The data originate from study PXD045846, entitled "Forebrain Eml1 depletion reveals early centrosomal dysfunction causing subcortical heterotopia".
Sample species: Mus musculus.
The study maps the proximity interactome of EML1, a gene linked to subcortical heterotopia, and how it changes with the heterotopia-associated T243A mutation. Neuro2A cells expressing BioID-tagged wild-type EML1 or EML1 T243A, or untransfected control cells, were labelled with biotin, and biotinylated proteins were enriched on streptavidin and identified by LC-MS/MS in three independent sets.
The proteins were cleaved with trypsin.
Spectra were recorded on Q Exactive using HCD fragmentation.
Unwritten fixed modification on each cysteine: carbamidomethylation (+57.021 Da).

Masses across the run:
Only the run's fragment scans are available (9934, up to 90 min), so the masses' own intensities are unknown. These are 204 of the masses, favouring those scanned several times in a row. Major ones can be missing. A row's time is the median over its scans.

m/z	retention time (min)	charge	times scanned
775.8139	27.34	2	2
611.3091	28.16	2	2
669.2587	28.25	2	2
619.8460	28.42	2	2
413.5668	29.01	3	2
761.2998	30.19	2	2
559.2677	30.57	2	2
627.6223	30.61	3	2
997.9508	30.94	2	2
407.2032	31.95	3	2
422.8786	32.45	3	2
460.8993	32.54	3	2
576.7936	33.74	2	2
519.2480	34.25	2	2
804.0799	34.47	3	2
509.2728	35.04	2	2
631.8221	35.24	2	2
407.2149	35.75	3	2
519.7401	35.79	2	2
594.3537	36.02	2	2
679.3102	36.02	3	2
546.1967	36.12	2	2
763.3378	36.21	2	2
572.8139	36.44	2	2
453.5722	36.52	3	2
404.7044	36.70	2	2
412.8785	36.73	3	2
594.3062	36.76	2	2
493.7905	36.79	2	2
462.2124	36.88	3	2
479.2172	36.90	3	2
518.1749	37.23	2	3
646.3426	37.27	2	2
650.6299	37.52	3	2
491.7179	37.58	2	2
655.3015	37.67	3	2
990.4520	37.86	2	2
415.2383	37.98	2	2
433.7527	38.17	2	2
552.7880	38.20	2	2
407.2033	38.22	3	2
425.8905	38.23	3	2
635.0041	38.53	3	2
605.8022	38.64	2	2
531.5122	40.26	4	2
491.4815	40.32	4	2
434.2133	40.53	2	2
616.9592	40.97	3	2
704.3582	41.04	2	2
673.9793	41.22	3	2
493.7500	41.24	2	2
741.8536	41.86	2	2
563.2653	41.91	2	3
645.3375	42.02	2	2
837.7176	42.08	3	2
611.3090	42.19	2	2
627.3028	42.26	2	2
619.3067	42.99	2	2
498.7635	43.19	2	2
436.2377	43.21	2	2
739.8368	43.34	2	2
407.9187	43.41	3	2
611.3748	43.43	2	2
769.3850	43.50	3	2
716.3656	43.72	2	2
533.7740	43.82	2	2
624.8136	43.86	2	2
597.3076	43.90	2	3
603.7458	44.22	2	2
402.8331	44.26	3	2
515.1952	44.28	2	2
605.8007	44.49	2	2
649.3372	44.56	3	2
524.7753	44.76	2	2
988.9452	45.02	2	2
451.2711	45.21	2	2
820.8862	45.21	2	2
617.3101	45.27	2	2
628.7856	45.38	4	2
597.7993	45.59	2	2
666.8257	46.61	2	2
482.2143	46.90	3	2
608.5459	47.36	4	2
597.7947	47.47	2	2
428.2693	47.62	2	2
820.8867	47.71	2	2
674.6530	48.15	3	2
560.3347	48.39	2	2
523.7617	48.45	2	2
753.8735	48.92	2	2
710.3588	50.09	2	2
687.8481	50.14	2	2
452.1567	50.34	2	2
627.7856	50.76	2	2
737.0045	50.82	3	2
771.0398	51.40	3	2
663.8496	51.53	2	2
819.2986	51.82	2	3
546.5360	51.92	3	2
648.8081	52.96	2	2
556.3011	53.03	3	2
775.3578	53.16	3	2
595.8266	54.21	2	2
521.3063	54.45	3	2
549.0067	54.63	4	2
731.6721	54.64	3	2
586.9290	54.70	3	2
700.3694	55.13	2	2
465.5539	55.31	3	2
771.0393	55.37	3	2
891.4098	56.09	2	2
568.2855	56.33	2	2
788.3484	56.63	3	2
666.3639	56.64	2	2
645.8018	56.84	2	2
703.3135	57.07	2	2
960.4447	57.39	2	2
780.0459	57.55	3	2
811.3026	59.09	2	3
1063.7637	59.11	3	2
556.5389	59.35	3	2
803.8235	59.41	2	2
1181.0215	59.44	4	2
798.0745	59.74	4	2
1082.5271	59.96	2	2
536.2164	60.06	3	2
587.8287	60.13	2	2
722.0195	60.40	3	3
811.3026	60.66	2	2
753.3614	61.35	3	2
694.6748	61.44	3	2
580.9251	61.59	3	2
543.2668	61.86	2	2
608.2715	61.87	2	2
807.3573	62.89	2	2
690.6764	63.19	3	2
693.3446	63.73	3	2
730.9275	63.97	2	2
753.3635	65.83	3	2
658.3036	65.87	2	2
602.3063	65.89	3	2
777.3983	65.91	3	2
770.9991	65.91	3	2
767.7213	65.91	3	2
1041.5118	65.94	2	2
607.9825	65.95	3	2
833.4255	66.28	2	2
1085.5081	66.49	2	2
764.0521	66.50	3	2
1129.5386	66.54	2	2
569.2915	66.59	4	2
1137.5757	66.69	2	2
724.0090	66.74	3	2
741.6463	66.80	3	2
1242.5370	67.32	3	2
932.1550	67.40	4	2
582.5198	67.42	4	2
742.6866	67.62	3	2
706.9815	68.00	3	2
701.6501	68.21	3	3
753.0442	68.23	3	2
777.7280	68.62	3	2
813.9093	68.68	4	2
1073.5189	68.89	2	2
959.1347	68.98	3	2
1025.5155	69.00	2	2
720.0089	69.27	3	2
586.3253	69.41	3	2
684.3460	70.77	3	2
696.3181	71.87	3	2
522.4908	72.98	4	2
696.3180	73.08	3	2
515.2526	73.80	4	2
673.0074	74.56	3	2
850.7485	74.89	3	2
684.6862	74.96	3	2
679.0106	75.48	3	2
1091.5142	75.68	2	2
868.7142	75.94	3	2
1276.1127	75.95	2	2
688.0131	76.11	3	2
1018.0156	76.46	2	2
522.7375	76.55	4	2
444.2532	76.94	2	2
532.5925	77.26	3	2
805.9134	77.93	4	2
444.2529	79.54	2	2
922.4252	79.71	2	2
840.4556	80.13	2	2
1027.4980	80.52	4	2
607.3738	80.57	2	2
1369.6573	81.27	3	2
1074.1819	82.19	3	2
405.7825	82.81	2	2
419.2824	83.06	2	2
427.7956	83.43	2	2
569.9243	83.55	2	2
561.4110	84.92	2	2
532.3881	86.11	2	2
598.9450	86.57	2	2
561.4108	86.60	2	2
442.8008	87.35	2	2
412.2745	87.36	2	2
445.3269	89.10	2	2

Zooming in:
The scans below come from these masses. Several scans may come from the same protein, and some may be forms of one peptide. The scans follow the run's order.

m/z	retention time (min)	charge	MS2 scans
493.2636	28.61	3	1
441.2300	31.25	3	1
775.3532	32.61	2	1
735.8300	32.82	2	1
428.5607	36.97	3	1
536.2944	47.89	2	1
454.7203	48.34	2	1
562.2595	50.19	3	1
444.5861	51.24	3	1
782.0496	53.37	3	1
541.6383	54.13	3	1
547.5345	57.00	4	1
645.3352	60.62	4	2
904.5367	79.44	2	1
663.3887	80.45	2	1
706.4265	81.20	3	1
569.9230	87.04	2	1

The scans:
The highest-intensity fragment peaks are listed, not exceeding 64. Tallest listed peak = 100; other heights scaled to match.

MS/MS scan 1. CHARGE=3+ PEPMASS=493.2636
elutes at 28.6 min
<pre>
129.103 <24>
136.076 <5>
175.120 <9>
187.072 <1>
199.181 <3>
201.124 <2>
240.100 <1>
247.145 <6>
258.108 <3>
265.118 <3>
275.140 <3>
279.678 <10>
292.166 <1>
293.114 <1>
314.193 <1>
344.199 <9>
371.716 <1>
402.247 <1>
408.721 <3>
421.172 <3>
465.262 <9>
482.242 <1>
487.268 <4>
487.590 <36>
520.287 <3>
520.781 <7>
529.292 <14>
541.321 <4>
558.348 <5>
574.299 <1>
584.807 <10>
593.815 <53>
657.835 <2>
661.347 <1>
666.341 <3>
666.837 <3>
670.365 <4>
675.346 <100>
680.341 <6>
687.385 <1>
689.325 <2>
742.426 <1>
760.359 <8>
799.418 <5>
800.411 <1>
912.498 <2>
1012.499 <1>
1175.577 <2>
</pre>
Best hit: KYEQIEEGAVRR
How sure: 99%
From: Obscurin-like protein 1 (Obsl1, D3YYU8)
Ion assignments: y11^2+ 675.346, y10^2+ 593.815, precursor-NH3^3+ 487.590, y9^2+ 529.292, y5^2+ 279.678, y10-H2O^2+ 584.807, y1 175.120, y8^2+ 465.262, y6^2+ 344.199, y9-NH3^2+ 520.781, imm Y 136.076, y5 558.348, y5-NH3 541.321, y6-NH3 670.365, y11-NH3^2+ 666.837, y7^2+ 408.721, y9-H2O^2+ 520.287, YEQ internal 421.172, YE-CO internal 265.118, EQ internal 258.108, b4^2+ 275.140, y11-H2O^2+ 666.341, y8-NH3 912.498, EQ-H2O internal 240.100, b2 292.166, YE internal 293.114, y6 687.385, EG internal 187.072, y2-NH3 314.193

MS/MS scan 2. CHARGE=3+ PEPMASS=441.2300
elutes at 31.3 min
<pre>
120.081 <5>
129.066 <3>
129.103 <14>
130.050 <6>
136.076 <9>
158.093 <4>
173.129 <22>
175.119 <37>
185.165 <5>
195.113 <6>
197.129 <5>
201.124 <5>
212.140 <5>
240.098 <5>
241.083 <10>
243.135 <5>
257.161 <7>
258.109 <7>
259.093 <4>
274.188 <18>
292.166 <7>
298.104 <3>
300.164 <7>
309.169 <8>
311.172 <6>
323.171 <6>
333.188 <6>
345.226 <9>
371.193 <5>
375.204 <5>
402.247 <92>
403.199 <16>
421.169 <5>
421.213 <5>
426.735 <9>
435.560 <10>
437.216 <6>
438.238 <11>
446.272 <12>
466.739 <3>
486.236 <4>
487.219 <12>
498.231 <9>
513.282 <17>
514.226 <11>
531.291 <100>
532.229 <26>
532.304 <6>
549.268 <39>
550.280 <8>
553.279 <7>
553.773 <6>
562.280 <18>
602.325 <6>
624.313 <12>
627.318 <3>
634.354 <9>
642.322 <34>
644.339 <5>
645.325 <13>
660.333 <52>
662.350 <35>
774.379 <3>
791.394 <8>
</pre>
Relative to scan 1, the neutral mass is about 156.10 Da lighter. Recurring here: scan 1's b2 and y1. Moved by the same mass: that scan's y5 to 402.247 (y4 here), y6 to 531.291 (y5 here).
Best hit: KYEQIEEGAVR
How sure: 99%
From: Obscurin-like protein 1 (Obsl1, D3YYU8)
Ion assignments: y5 531.291, y4 402.247, y6 660.333, b4 549.268, y1 175.119, b5 662.350, y6-H2O 642.322, y2 274.188, y5-H2O 513.282, b3-H2O 403.199, b5-NH3 645.325, precursor-NH3^3+ 435.560, EE-H2O internal 241.083, y3 345.226, a5 634.354, imm Y 136.076, b6 791.394, EQ internal 258.109, b2 292.166, y2-NH3 257.161, b3 421.213, b5-H2O 644.339, IE internal 243.135, EQ-H2O internal 240.098, EQI internal 371.193, y1-NH3 158.093, EE internal 259.093, GA internal 129.066

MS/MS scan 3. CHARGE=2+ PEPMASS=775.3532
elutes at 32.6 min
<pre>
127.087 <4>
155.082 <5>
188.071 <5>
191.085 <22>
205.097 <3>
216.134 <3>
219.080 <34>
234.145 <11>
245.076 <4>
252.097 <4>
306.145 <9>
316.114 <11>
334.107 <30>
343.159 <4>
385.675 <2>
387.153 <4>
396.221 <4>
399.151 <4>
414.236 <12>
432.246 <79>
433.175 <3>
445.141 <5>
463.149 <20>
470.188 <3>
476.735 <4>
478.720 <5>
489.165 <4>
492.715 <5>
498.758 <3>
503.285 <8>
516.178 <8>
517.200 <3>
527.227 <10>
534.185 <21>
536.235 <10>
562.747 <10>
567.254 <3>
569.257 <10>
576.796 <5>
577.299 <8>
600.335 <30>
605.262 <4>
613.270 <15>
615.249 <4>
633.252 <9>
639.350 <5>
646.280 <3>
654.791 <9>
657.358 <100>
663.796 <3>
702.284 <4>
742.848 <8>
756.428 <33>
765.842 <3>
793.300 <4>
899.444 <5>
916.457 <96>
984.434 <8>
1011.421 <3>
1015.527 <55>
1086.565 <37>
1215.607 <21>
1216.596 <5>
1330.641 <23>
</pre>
Best hit: no reliable match

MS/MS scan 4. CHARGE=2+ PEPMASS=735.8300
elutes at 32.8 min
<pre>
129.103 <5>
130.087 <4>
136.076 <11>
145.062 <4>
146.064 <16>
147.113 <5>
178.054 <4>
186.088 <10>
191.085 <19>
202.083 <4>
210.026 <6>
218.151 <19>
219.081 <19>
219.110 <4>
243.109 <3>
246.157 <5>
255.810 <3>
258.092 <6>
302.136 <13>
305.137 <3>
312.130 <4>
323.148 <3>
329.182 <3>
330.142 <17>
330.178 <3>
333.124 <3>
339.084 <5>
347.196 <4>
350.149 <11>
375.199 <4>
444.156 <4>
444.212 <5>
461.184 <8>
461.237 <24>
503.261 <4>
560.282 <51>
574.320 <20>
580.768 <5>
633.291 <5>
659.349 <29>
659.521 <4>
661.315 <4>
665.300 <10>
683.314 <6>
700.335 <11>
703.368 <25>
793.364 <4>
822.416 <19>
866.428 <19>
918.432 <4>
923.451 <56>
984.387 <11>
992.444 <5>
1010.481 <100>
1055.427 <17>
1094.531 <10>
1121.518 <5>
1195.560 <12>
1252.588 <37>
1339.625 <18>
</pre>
Best hit: MSGGQSGYELNEAK
How sure: 99%
From: Protein WWC2 (Wwc2, Q6NXJ0)
Ion assignments: y9 1010.481, y8 923.451, y12 1252.588, y6 703.368, y4 461.237, y5 574.320, y7 866.428, a2 191.085, b2 219.081, y2 218.151, y13 1339.625, SGGQ internal 330.142, y11 1195.560, imm Y 136.076, GQ internal 186.088, b5 461.184, b3-H2O 258.092, y10-NH3 1121.518, y4-NH3 444.212, y1 147.113, y1-H2O 129.103, y13-H2O^2+ 661.315, SG internal 145.062, SGG internal 202.083, y1-NH3 130.087, y3 347.196, b5-NH3 444.156, b4 333.124, y3-H2O 329.182, GGQ internal 243.109

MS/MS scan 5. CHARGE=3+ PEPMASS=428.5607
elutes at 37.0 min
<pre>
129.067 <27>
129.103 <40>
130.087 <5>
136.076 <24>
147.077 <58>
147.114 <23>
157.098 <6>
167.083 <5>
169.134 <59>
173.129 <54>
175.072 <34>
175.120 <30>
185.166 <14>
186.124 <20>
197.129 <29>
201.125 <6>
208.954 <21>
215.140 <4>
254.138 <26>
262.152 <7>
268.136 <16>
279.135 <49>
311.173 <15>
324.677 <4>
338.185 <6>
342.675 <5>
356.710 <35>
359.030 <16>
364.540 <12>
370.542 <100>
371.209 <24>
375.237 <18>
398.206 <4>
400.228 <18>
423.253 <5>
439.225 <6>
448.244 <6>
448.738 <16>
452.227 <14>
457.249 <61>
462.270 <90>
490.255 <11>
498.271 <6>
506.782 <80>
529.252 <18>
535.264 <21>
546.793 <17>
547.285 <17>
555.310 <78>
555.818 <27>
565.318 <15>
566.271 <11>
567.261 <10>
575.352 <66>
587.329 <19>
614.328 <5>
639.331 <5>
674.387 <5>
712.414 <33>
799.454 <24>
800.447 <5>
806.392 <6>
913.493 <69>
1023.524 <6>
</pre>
Best hit: SSPVNSHLSLSR
How sure: 99%
From: Protein WWC2 (Wwc2, Q6NXJ0)
Ion assignments: y10^3+ 370.542, y4 462.270, y9^2+ 506.782, y10^2+ 555.310, y8 913.493, y5 575.352, y8^2+ 457.249, PV-CO internal 169.134, a2 147.077, LS-CO internal 173.129, y6^2+ 356.710, b2 175.072, y6 712.414, y1 175.120, PV internal 197.129, PVNSH internal 535.264, y3 375.237, y7^2+ 400.228, y10-NH3^2+ 546.793, y8-NH3^2+ 448.738, PVN internal 311.173, NSHL internal 452.227, y2 262.152, LS internal 201.125, SHL internal 338.185, y8-H2O^2+ 448.244, y9-NH3^2+ 498.271, SPVN internal 398.206

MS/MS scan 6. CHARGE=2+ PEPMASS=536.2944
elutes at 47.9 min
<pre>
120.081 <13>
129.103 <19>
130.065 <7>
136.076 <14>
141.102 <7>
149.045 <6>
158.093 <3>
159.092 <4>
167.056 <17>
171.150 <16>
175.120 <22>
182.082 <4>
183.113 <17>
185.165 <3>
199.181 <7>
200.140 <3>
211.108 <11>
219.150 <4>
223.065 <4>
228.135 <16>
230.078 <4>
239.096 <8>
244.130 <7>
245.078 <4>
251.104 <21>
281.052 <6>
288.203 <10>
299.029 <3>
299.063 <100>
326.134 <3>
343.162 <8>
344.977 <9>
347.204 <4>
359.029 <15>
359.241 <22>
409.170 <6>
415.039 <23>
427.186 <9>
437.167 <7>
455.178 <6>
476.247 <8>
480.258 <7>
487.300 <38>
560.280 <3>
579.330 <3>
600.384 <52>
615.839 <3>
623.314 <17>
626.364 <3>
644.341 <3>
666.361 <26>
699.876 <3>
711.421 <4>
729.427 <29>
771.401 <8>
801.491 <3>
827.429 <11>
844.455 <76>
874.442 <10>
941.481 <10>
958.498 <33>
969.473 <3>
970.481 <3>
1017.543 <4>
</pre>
Best hit: LNDELQALR
How sure: 99%
From: Protein WWC2 (Wwc2, Q6NXJ0)
Ion assignments: y7 844.455, y5 600.384, y4 487.300, y8 958.498, y6 729.427, y3 359.241, y1 175.120, b2 228.135, y7-NH3 827.429, b2-NH3 211.108, y2 288.203, b3 343.162, b4-NH3 455.178, DE internal 245.078, ND internal 230.078, y6-H2O 711.421, a2 200.140, b3-NH3 326.134, y1-NH3 158.093

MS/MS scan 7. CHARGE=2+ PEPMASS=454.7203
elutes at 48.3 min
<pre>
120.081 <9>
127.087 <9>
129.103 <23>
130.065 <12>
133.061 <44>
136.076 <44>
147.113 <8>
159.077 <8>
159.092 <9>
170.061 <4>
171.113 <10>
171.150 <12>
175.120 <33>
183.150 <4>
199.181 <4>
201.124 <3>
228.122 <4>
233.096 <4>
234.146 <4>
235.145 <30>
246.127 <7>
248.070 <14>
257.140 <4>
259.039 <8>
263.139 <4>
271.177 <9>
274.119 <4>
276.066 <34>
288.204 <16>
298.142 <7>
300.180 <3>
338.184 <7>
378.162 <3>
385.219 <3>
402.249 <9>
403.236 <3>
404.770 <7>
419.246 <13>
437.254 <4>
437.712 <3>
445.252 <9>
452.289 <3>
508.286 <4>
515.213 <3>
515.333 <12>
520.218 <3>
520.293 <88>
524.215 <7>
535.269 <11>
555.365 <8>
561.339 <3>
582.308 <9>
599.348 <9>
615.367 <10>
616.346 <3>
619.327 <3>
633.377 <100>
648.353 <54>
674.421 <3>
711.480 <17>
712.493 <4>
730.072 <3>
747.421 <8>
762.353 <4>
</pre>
Best hit: DCLTMLR
How sure: 99%
From: Protein WWC2 (Wwc2, Q6NXJ0)
Ion assignments: y5 633.377, y4 520.293, b2 276.066, y1 175.120, y2 288.204, a2 248.070, y3 419.246, y5-H2O 615.367, y2-NH3 271.177, y5-NH3 616.346

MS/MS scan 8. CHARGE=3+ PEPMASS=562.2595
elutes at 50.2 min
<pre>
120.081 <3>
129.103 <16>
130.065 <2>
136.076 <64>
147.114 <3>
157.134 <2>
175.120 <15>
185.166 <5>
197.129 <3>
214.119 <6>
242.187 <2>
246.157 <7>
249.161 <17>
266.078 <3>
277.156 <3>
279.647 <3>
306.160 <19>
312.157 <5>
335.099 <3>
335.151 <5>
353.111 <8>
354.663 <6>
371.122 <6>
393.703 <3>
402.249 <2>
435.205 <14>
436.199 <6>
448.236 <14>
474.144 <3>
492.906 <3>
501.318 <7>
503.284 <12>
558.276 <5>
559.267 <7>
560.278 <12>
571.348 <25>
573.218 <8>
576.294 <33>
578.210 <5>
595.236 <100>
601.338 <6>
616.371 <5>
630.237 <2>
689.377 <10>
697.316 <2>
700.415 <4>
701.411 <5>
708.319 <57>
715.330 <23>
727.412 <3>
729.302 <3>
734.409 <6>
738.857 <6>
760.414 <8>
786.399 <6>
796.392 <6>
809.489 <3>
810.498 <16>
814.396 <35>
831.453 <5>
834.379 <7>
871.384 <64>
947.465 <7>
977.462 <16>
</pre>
Best hit: LKADDDGVYLCEMR
How sure: 98%
From: Obscurin-like protein 1 (Obsl1, D3YYU8)
Ion assignments: y4 595.236, y6 871.384, imm Y 136.076, y5 708.319, b8 814.396, b7 715.330, y2 306.160, YL-CO internal 249.161, b9 977.462, y1 175.120, y3 435.205, a8 786.399, y5^2+ 354.663, y6^2+ 436.199, b8-H2O 796.392, y4-NH3 578.210, YL internal 277.156, b7-H2O 697.316, b2 242.187

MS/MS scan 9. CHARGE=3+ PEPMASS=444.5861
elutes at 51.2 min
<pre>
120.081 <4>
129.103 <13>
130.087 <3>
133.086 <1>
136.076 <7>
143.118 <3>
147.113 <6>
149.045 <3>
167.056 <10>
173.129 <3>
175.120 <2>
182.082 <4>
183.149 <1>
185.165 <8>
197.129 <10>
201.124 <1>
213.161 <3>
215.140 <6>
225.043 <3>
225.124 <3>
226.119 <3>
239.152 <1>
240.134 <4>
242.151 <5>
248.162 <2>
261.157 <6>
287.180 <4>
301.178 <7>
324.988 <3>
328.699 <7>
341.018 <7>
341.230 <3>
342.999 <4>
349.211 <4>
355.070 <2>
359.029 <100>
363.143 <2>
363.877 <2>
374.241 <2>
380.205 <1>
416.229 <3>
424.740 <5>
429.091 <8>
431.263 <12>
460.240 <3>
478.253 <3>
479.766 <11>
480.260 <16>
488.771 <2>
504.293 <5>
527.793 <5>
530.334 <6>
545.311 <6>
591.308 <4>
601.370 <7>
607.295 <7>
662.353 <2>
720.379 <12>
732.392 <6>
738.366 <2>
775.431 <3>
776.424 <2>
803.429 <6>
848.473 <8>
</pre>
Best hit: ELLQKLEETTK
How sure: 99%
From: Protein WWC2 (Wwc2, Q6NXJ0)
Ion assignments: y8-NH3^2+ 480.260, y1-H2O 129.103, y6 720.379, y8-H2O^2+ 479.766, y7 848.473, y5 607.295, y9^2+ 545.311, a2 215.140, y1 147.113, y7^2+ 424.740, y3 349.211, b2-H2O 225.124, y7-NH3^2+ 416.229, y4 478.253, y1-NH3 130.087, y4-H2O 460.240, y8^2+ 488.771, y2 248.162, y9^3+ 363.877

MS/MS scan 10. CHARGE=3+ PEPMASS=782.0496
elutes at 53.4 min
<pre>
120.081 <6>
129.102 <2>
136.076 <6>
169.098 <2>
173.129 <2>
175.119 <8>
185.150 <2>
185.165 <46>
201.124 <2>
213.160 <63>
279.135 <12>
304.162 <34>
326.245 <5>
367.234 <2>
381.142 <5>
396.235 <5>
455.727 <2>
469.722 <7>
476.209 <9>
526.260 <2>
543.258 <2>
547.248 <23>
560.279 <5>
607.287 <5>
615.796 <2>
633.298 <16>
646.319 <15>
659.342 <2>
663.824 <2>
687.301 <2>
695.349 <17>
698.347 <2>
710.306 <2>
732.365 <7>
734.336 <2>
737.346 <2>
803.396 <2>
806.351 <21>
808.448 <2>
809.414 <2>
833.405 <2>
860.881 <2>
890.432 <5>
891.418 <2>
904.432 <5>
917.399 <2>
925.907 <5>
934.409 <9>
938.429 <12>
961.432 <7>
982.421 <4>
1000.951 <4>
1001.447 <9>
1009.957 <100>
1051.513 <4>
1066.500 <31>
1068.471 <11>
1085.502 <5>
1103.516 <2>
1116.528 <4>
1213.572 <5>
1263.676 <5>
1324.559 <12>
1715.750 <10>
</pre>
Best hit: LVLPAARPSDGGEFQCVAGDER
How sure: 99%
From: Obscurin-like protein 1 (Obsl1, D3YYU8)
Ion assignments: y19^2+ 1009.957, b2 213.160, a2 185.165, y2 304.162, y20^2+ 1066.500, y5 547.248, y7 806.351, y6 646.319, y12 1324.559, y8 934.409, y4 476.209, y19-NH3^2+ 1001.447, y1 175.119, y18^2+ 961.432, imm F 120.081, PAAR internal 396.235, y17^2+ 925.907, b13 1263.676, b3 326.245, y19-H2O^2+ 1000.951, y17-NH3^2+ 917.399, PA internal 169.098

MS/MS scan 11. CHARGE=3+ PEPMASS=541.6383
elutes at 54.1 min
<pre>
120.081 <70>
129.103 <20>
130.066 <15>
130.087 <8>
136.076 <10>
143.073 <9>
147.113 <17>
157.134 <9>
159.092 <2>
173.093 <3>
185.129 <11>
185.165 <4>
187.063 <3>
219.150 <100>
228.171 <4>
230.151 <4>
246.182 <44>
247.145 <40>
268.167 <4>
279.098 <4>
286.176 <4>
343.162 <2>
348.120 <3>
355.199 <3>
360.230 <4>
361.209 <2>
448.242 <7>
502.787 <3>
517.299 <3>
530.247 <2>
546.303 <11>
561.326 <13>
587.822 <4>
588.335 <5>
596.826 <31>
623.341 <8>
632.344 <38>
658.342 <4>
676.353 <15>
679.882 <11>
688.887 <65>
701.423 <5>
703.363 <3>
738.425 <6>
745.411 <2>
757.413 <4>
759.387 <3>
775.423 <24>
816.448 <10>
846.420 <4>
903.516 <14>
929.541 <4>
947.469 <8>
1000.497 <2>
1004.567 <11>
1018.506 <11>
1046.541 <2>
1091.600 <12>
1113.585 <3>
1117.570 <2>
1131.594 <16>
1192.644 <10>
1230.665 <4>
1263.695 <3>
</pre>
Best hit: FVIATSTKVDISDVK
How sure: 99%
From: Large ribosomal subunit protein eL6 (Rpl6, P47911)
Ion assignments: a2 219.150, imm F 120.081, y13^2+ 688.887, y2 246.182, b2 247.145, y12^2+ 632.344, y11^2+ 596.826, y7 775.423, y1-H2O 129.103, y1 147.113, y6 676.353, y8 903.516, y5 561.326, y10 1091.600, IA internal 185.129, y13-H2O^2+ 679.882, y9 1004.567, y10^2+ 546.303, y11 1192.644, IA-CO internal 157.134, y1-NH3 130.087, b12-NH3^2+ 623.341, y4 448.242, y14^2+ 738.425, b11^2+ 588.335, TK internal 230.151, y2-H2O 228.171, b3 360.230, y11-H2O^2+ 587.822, IAT internal 286.176, y6-H2O 658.342, IAT-H2O internal 268.167, b9-H2O 929.541, y7-H2O 757.413, y9^2+ 502.787, AT internal 173.093, y3 361.209

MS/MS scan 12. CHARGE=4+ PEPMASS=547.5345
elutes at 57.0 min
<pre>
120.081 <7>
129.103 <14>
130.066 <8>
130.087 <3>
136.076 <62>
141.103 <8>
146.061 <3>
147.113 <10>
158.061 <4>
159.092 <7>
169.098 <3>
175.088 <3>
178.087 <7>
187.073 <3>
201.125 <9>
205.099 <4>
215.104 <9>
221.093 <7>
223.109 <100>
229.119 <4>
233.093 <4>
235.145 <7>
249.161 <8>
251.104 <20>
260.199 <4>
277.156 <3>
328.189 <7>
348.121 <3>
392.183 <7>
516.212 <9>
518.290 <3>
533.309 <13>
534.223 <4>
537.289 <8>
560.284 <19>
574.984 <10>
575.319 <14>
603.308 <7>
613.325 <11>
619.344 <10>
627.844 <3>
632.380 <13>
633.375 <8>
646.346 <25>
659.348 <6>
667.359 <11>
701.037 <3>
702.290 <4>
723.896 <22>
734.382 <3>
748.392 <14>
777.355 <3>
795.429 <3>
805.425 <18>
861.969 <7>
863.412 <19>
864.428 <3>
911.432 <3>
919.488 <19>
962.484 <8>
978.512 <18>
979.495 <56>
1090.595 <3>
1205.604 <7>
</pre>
Best hit: SYVDLYLKDKVDETGNSLK
How sure: 99%
From: DNA topoisomerase 2-alpha (Top2a, Q01320)
Ion assignments: a2 223.109, imm Y 136.076, y17^3+ 646.346, y13^2+ 723.896, b2 251.104, y16^2+ 919.488, y8 863.412, y14^2+ 805.425, y7 748.392, y15^3+ isotope 575.319, y1-H2O 129.103, b10^2+ 613.325, y12^2+ 667.359, y6 619.344, y15^3+ 574.984, y1 147.113, VD internal 215.104, SL internal 201.125, y9 962.484, y14^3+ 537.289, LY-CO internal 249.161, y11 1205.604, y11^2+ 603.308, y15^2+ 861.969, DLY internal 392.183, VDL internal 328.189, y2 260.199, b2-H2O 233.093, DL internal 229.119, y1-NH3 130.087, y5 518.290, LY internal 277.156, y10 1090.595

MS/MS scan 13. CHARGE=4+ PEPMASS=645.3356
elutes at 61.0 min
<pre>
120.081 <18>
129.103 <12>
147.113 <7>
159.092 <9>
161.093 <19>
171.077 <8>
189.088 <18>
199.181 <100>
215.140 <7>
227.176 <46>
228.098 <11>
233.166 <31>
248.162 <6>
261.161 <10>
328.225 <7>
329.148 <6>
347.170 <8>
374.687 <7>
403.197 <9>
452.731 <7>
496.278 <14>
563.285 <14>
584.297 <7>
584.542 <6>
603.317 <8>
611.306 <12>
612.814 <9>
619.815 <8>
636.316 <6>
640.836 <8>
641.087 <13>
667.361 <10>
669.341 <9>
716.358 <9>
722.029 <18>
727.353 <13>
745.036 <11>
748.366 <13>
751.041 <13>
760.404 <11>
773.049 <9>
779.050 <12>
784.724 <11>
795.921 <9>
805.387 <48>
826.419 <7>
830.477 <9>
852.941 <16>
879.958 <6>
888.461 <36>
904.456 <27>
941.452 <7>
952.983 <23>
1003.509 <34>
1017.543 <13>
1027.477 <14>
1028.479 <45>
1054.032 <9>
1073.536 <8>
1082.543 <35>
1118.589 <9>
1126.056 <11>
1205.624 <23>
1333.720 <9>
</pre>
Best hit: unassigned

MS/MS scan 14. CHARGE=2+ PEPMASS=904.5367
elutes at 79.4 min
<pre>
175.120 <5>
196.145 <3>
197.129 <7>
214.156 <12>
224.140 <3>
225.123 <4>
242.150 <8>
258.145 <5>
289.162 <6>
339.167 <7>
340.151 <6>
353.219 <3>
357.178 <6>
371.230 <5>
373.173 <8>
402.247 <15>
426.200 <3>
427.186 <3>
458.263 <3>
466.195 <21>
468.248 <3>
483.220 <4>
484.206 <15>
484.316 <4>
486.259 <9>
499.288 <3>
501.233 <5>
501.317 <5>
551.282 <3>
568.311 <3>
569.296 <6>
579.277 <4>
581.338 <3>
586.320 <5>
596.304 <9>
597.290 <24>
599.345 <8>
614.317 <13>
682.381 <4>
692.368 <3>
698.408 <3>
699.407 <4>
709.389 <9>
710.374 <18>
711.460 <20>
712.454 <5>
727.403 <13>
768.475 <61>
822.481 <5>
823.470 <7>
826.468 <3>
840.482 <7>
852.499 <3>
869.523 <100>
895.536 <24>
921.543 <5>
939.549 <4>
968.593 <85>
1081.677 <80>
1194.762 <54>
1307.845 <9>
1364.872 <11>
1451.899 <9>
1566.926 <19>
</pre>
Best hit: QLDSGLLLVTGPLVINR
How sure: 99%
From: Large ribosomal subunit protein eL6 (Rpl6, P47911)
Ion assignments: y8 869.523, y9 968.593, y10 1081.677, y7 768.475, y11 1194.762, b6-NH3 597.290, precursor-H2O^2+ 895.536, y6 711.460, y15 1566.926, b7-NH3 710.374, y3 402.247, b5-NH3 484.206, b7 727.403, b6 614.317, a2 214.156, y13 1364.872, y12 1307.845, b7-H2O 709.389, y14 1451.899, b6-H2O 596.304, b2 242.150, LDSG internal 373.173, b8 840.482, b3-H2O 339.167, b3 357.178, b3-NH3 340.151, y2 289.162, SGL internal 258.145, b5 501.233, b8-H2O 822.481, y1 175.120, y4 501.317, SGLL internal 371.230, b9-H2O 921.543, a6 586.320, b5-H2O 483.220, b2-NH3 225.123, a7 699.407, b9 939.549, b2-H2O 224.140, b4-NH3 427.186, b4-H2O 426.200, y8-NH3 852.499

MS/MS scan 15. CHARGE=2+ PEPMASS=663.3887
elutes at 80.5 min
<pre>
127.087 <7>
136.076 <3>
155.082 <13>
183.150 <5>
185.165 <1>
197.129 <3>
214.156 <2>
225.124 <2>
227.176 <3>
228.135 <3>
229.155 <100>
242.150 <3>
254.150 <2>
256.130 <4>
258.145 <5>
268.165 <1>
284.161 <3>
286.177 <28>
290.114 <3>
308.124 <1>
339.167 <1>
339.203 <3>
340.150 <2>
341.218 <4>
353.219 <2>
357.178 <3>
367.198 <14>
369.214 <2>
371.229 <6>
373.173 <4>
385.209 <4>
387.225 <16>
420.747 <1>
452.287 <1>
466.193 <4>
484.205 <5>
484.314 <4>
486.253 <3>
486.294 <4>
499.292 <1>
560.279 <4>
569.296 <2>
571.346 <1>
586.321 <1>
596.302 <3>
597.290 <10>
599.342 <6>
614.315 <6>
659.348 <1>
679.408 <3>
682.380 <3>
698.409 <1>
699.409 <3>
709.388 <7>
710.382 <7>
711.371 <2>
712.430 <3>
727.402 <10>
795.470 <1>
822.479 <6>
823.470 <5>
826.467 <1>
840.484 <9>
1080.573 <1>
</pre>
Compared with scan 14, the neutral mass is about 482.30 Da lighter. Recurring here: scan 14's b2, b3, b6, b7 and b8. Shifted by that mass: that scan's y7 to 286.177 (y3 here), y8 to 387.225 (y4 here), y9 to 486.294 (y5 here).
Best hit: QLDSGLLLVTGPL
How sure: 99%
From: Large ribosomal subunit protein eL6 (Rpl6, P47911)
Ion assignments: y2 229.155, y3 286.177, y4 387.225, GP internal 155.082, b7 727.402, b6-NH3 597.290, b8 840.484, GP-CO internal 127.087, b7-H2O 709.388, b6 614.315, b8-H2O 822.479, SGLL internal 371.229, SGL internal 258.145, b5-NH3 484.205, y5 486.294, TGP internal 256.130, LDSG internal 373.173, a7 699.409, b6-H2O 596.302, b3 357.178, b2 242.150, LL internal 227.176, b3-NH3 340.150, a2 214.156, y4-H2O 369.214, b2-NH3 225.124, y3-H2O 268.165, a6 586.321, b3-H2O 339.167

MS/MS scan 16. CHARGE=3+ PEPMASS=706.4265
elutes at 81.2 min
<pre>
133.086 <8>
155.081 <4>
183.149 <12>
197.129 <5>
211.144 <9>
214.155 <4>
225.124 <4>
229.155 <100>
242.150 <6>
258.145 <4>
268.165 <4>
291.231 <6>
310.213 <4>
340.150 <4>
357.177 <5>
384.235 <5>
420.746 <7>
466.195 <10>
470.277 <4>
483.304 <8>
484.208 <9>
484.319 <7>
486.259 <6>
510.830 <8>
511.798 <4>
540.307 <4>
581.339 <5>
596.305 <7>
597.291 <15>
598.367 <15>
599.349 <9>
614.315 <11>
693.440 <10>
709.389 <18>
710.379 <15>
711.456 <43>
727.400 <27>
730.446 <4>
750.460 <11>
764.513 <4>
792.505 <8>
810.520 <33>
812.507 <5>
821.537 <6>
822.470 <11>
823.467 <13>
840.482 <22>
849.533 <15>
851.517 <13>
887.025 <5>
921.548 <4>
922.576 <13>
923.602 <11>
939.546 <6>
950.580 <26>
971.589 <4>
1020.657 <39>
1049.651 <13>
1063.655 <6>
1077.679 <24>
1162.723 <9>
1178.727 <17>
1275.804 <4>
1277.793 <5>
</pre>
Compared with scan 14, this peptide measures about 309.20 Da heavier. Recurring here: that scan's b2, b3, b6, b7, b8 and b9. Moved by the same mass: that scan's y2 to 598.367 (y5 here), y3 to 711.456 (y6 here), y4 to 810.520 (y7 here), y6 to 1020.657 (y9 here), y7 to 1077.679 (y10 here).
Best hit: QLDSGLLLVTGPLVINRVPL
How sure: 99%
From: Large ribosomal subunit protein eL6 (Rpl6, P47911)
Ion assignments: y2 229.155, y6 711.456, y9 1020.657, y7 810.520, b7 727.400, y10 1077.679, b8 840.482, b7-H2O 709.389, y11 1178.727, y5 598.367, b7-NH3 710.379, b6-NH3 597.291, y8 923.602, b6 614.315, b8-H2O 822.470, PLVINR internal 693.440, b5-NH3 484.208, y2-H2O 211.144, VINR internal 483.304, y9^2+ 510.830, b6-H2O 596.305, b2 242.150, b9 939.546, b17-NH3^2+ 887.025, INR internal 384.235, y12 1277.793, VP internal 197.129, b3 357.177, y5-NH3 581.339, a2 214.155, b2-NH3 225.124, b3-NH3 340.150, b9-H2O 921.548, y3-H2O 310.213, GP internal 155.081, SGL internal 258.145, GPL internal 268.165

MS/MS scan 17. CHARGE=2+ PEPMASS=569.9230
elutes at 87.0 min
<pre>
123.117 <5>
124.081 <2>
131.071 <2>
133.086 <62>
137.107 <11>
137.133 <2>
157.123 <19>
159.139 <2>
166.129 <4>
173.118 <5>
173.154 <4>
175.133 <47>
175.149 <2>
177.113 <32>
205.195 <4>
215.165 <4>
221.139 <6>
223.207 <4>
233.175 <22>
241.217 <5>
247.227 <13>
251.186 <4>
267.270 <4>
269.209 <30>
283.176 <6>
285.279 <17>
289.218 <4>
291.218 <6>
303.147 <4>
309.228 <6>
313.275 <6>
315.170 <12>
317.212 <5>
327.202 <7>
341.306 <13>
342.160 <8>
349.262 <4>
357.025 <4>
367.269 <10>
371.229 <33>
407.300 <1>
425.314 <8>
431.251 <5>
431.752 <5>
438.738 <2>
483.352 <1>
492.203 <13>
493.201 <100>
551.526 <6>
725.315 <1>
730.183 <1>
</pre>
Best hit: unknown

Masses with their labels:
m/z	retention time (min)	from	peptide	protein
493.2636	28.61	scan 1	KYEQIEEGAVRR	Obsl1
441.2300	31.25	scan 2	KYEQIEEGAVR	Obsl1
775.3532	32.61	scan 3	unlabelled	-
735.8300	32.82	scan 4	MSGGQSGYELNEAK	Wwc2
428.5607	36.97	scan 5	SSPVNSHLSLSR	Wwc2
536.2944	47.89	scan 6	LNDELQALR	Wwc2
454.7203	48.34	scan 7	DCLTMLR	Wwc2
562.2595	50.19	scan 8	LKADDDGVYLCEMR	Obsl1
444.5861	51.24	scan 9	ELLQKLEETTK	Wwc2
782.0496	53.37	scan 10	LVLPAARPSDGGEFQCVAGDER	Obsl1
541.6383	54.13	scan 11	FVIATSTKVDISDVK	Rpl6
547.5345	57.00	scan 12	SYVDLYLKDKVDETGNSLK	Top2a
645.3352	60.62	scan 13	unlabelled	-
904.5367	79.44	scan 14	QLDSGLLLVTGPLVINR	Rpl6
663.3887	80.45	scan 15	QLDSGLLLVTGPL	Rpl6
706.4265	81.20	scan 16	QLDSGLLLVTGPLVINRVPL	Rpl6
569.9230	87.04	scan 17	unlabelled	-

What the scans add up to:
- Scans 1, 2, 8 and 10: 4 peptides of Obscurin-like protein 1 (Obsl1, D3YYU8). These scans cover residues 385-396, 402-415 and 864-885 of its 1804 residues.
- Scans 4, 5, 6, 7 and 9: 5 peptides of Protein WWC2 (Wwc2, Q6NXJ0). These scans cover residues 206-219, 268-279, 408-418, 894-900 and 1078-1086 of its 1187 residues.
- Scans 11, 14, 15 and 16: 4 peptides of Large ribosomal subunit protein eL6 (Rpl6, P47911). These scans cover residues 175-194 and 201-215 of its 296 residues.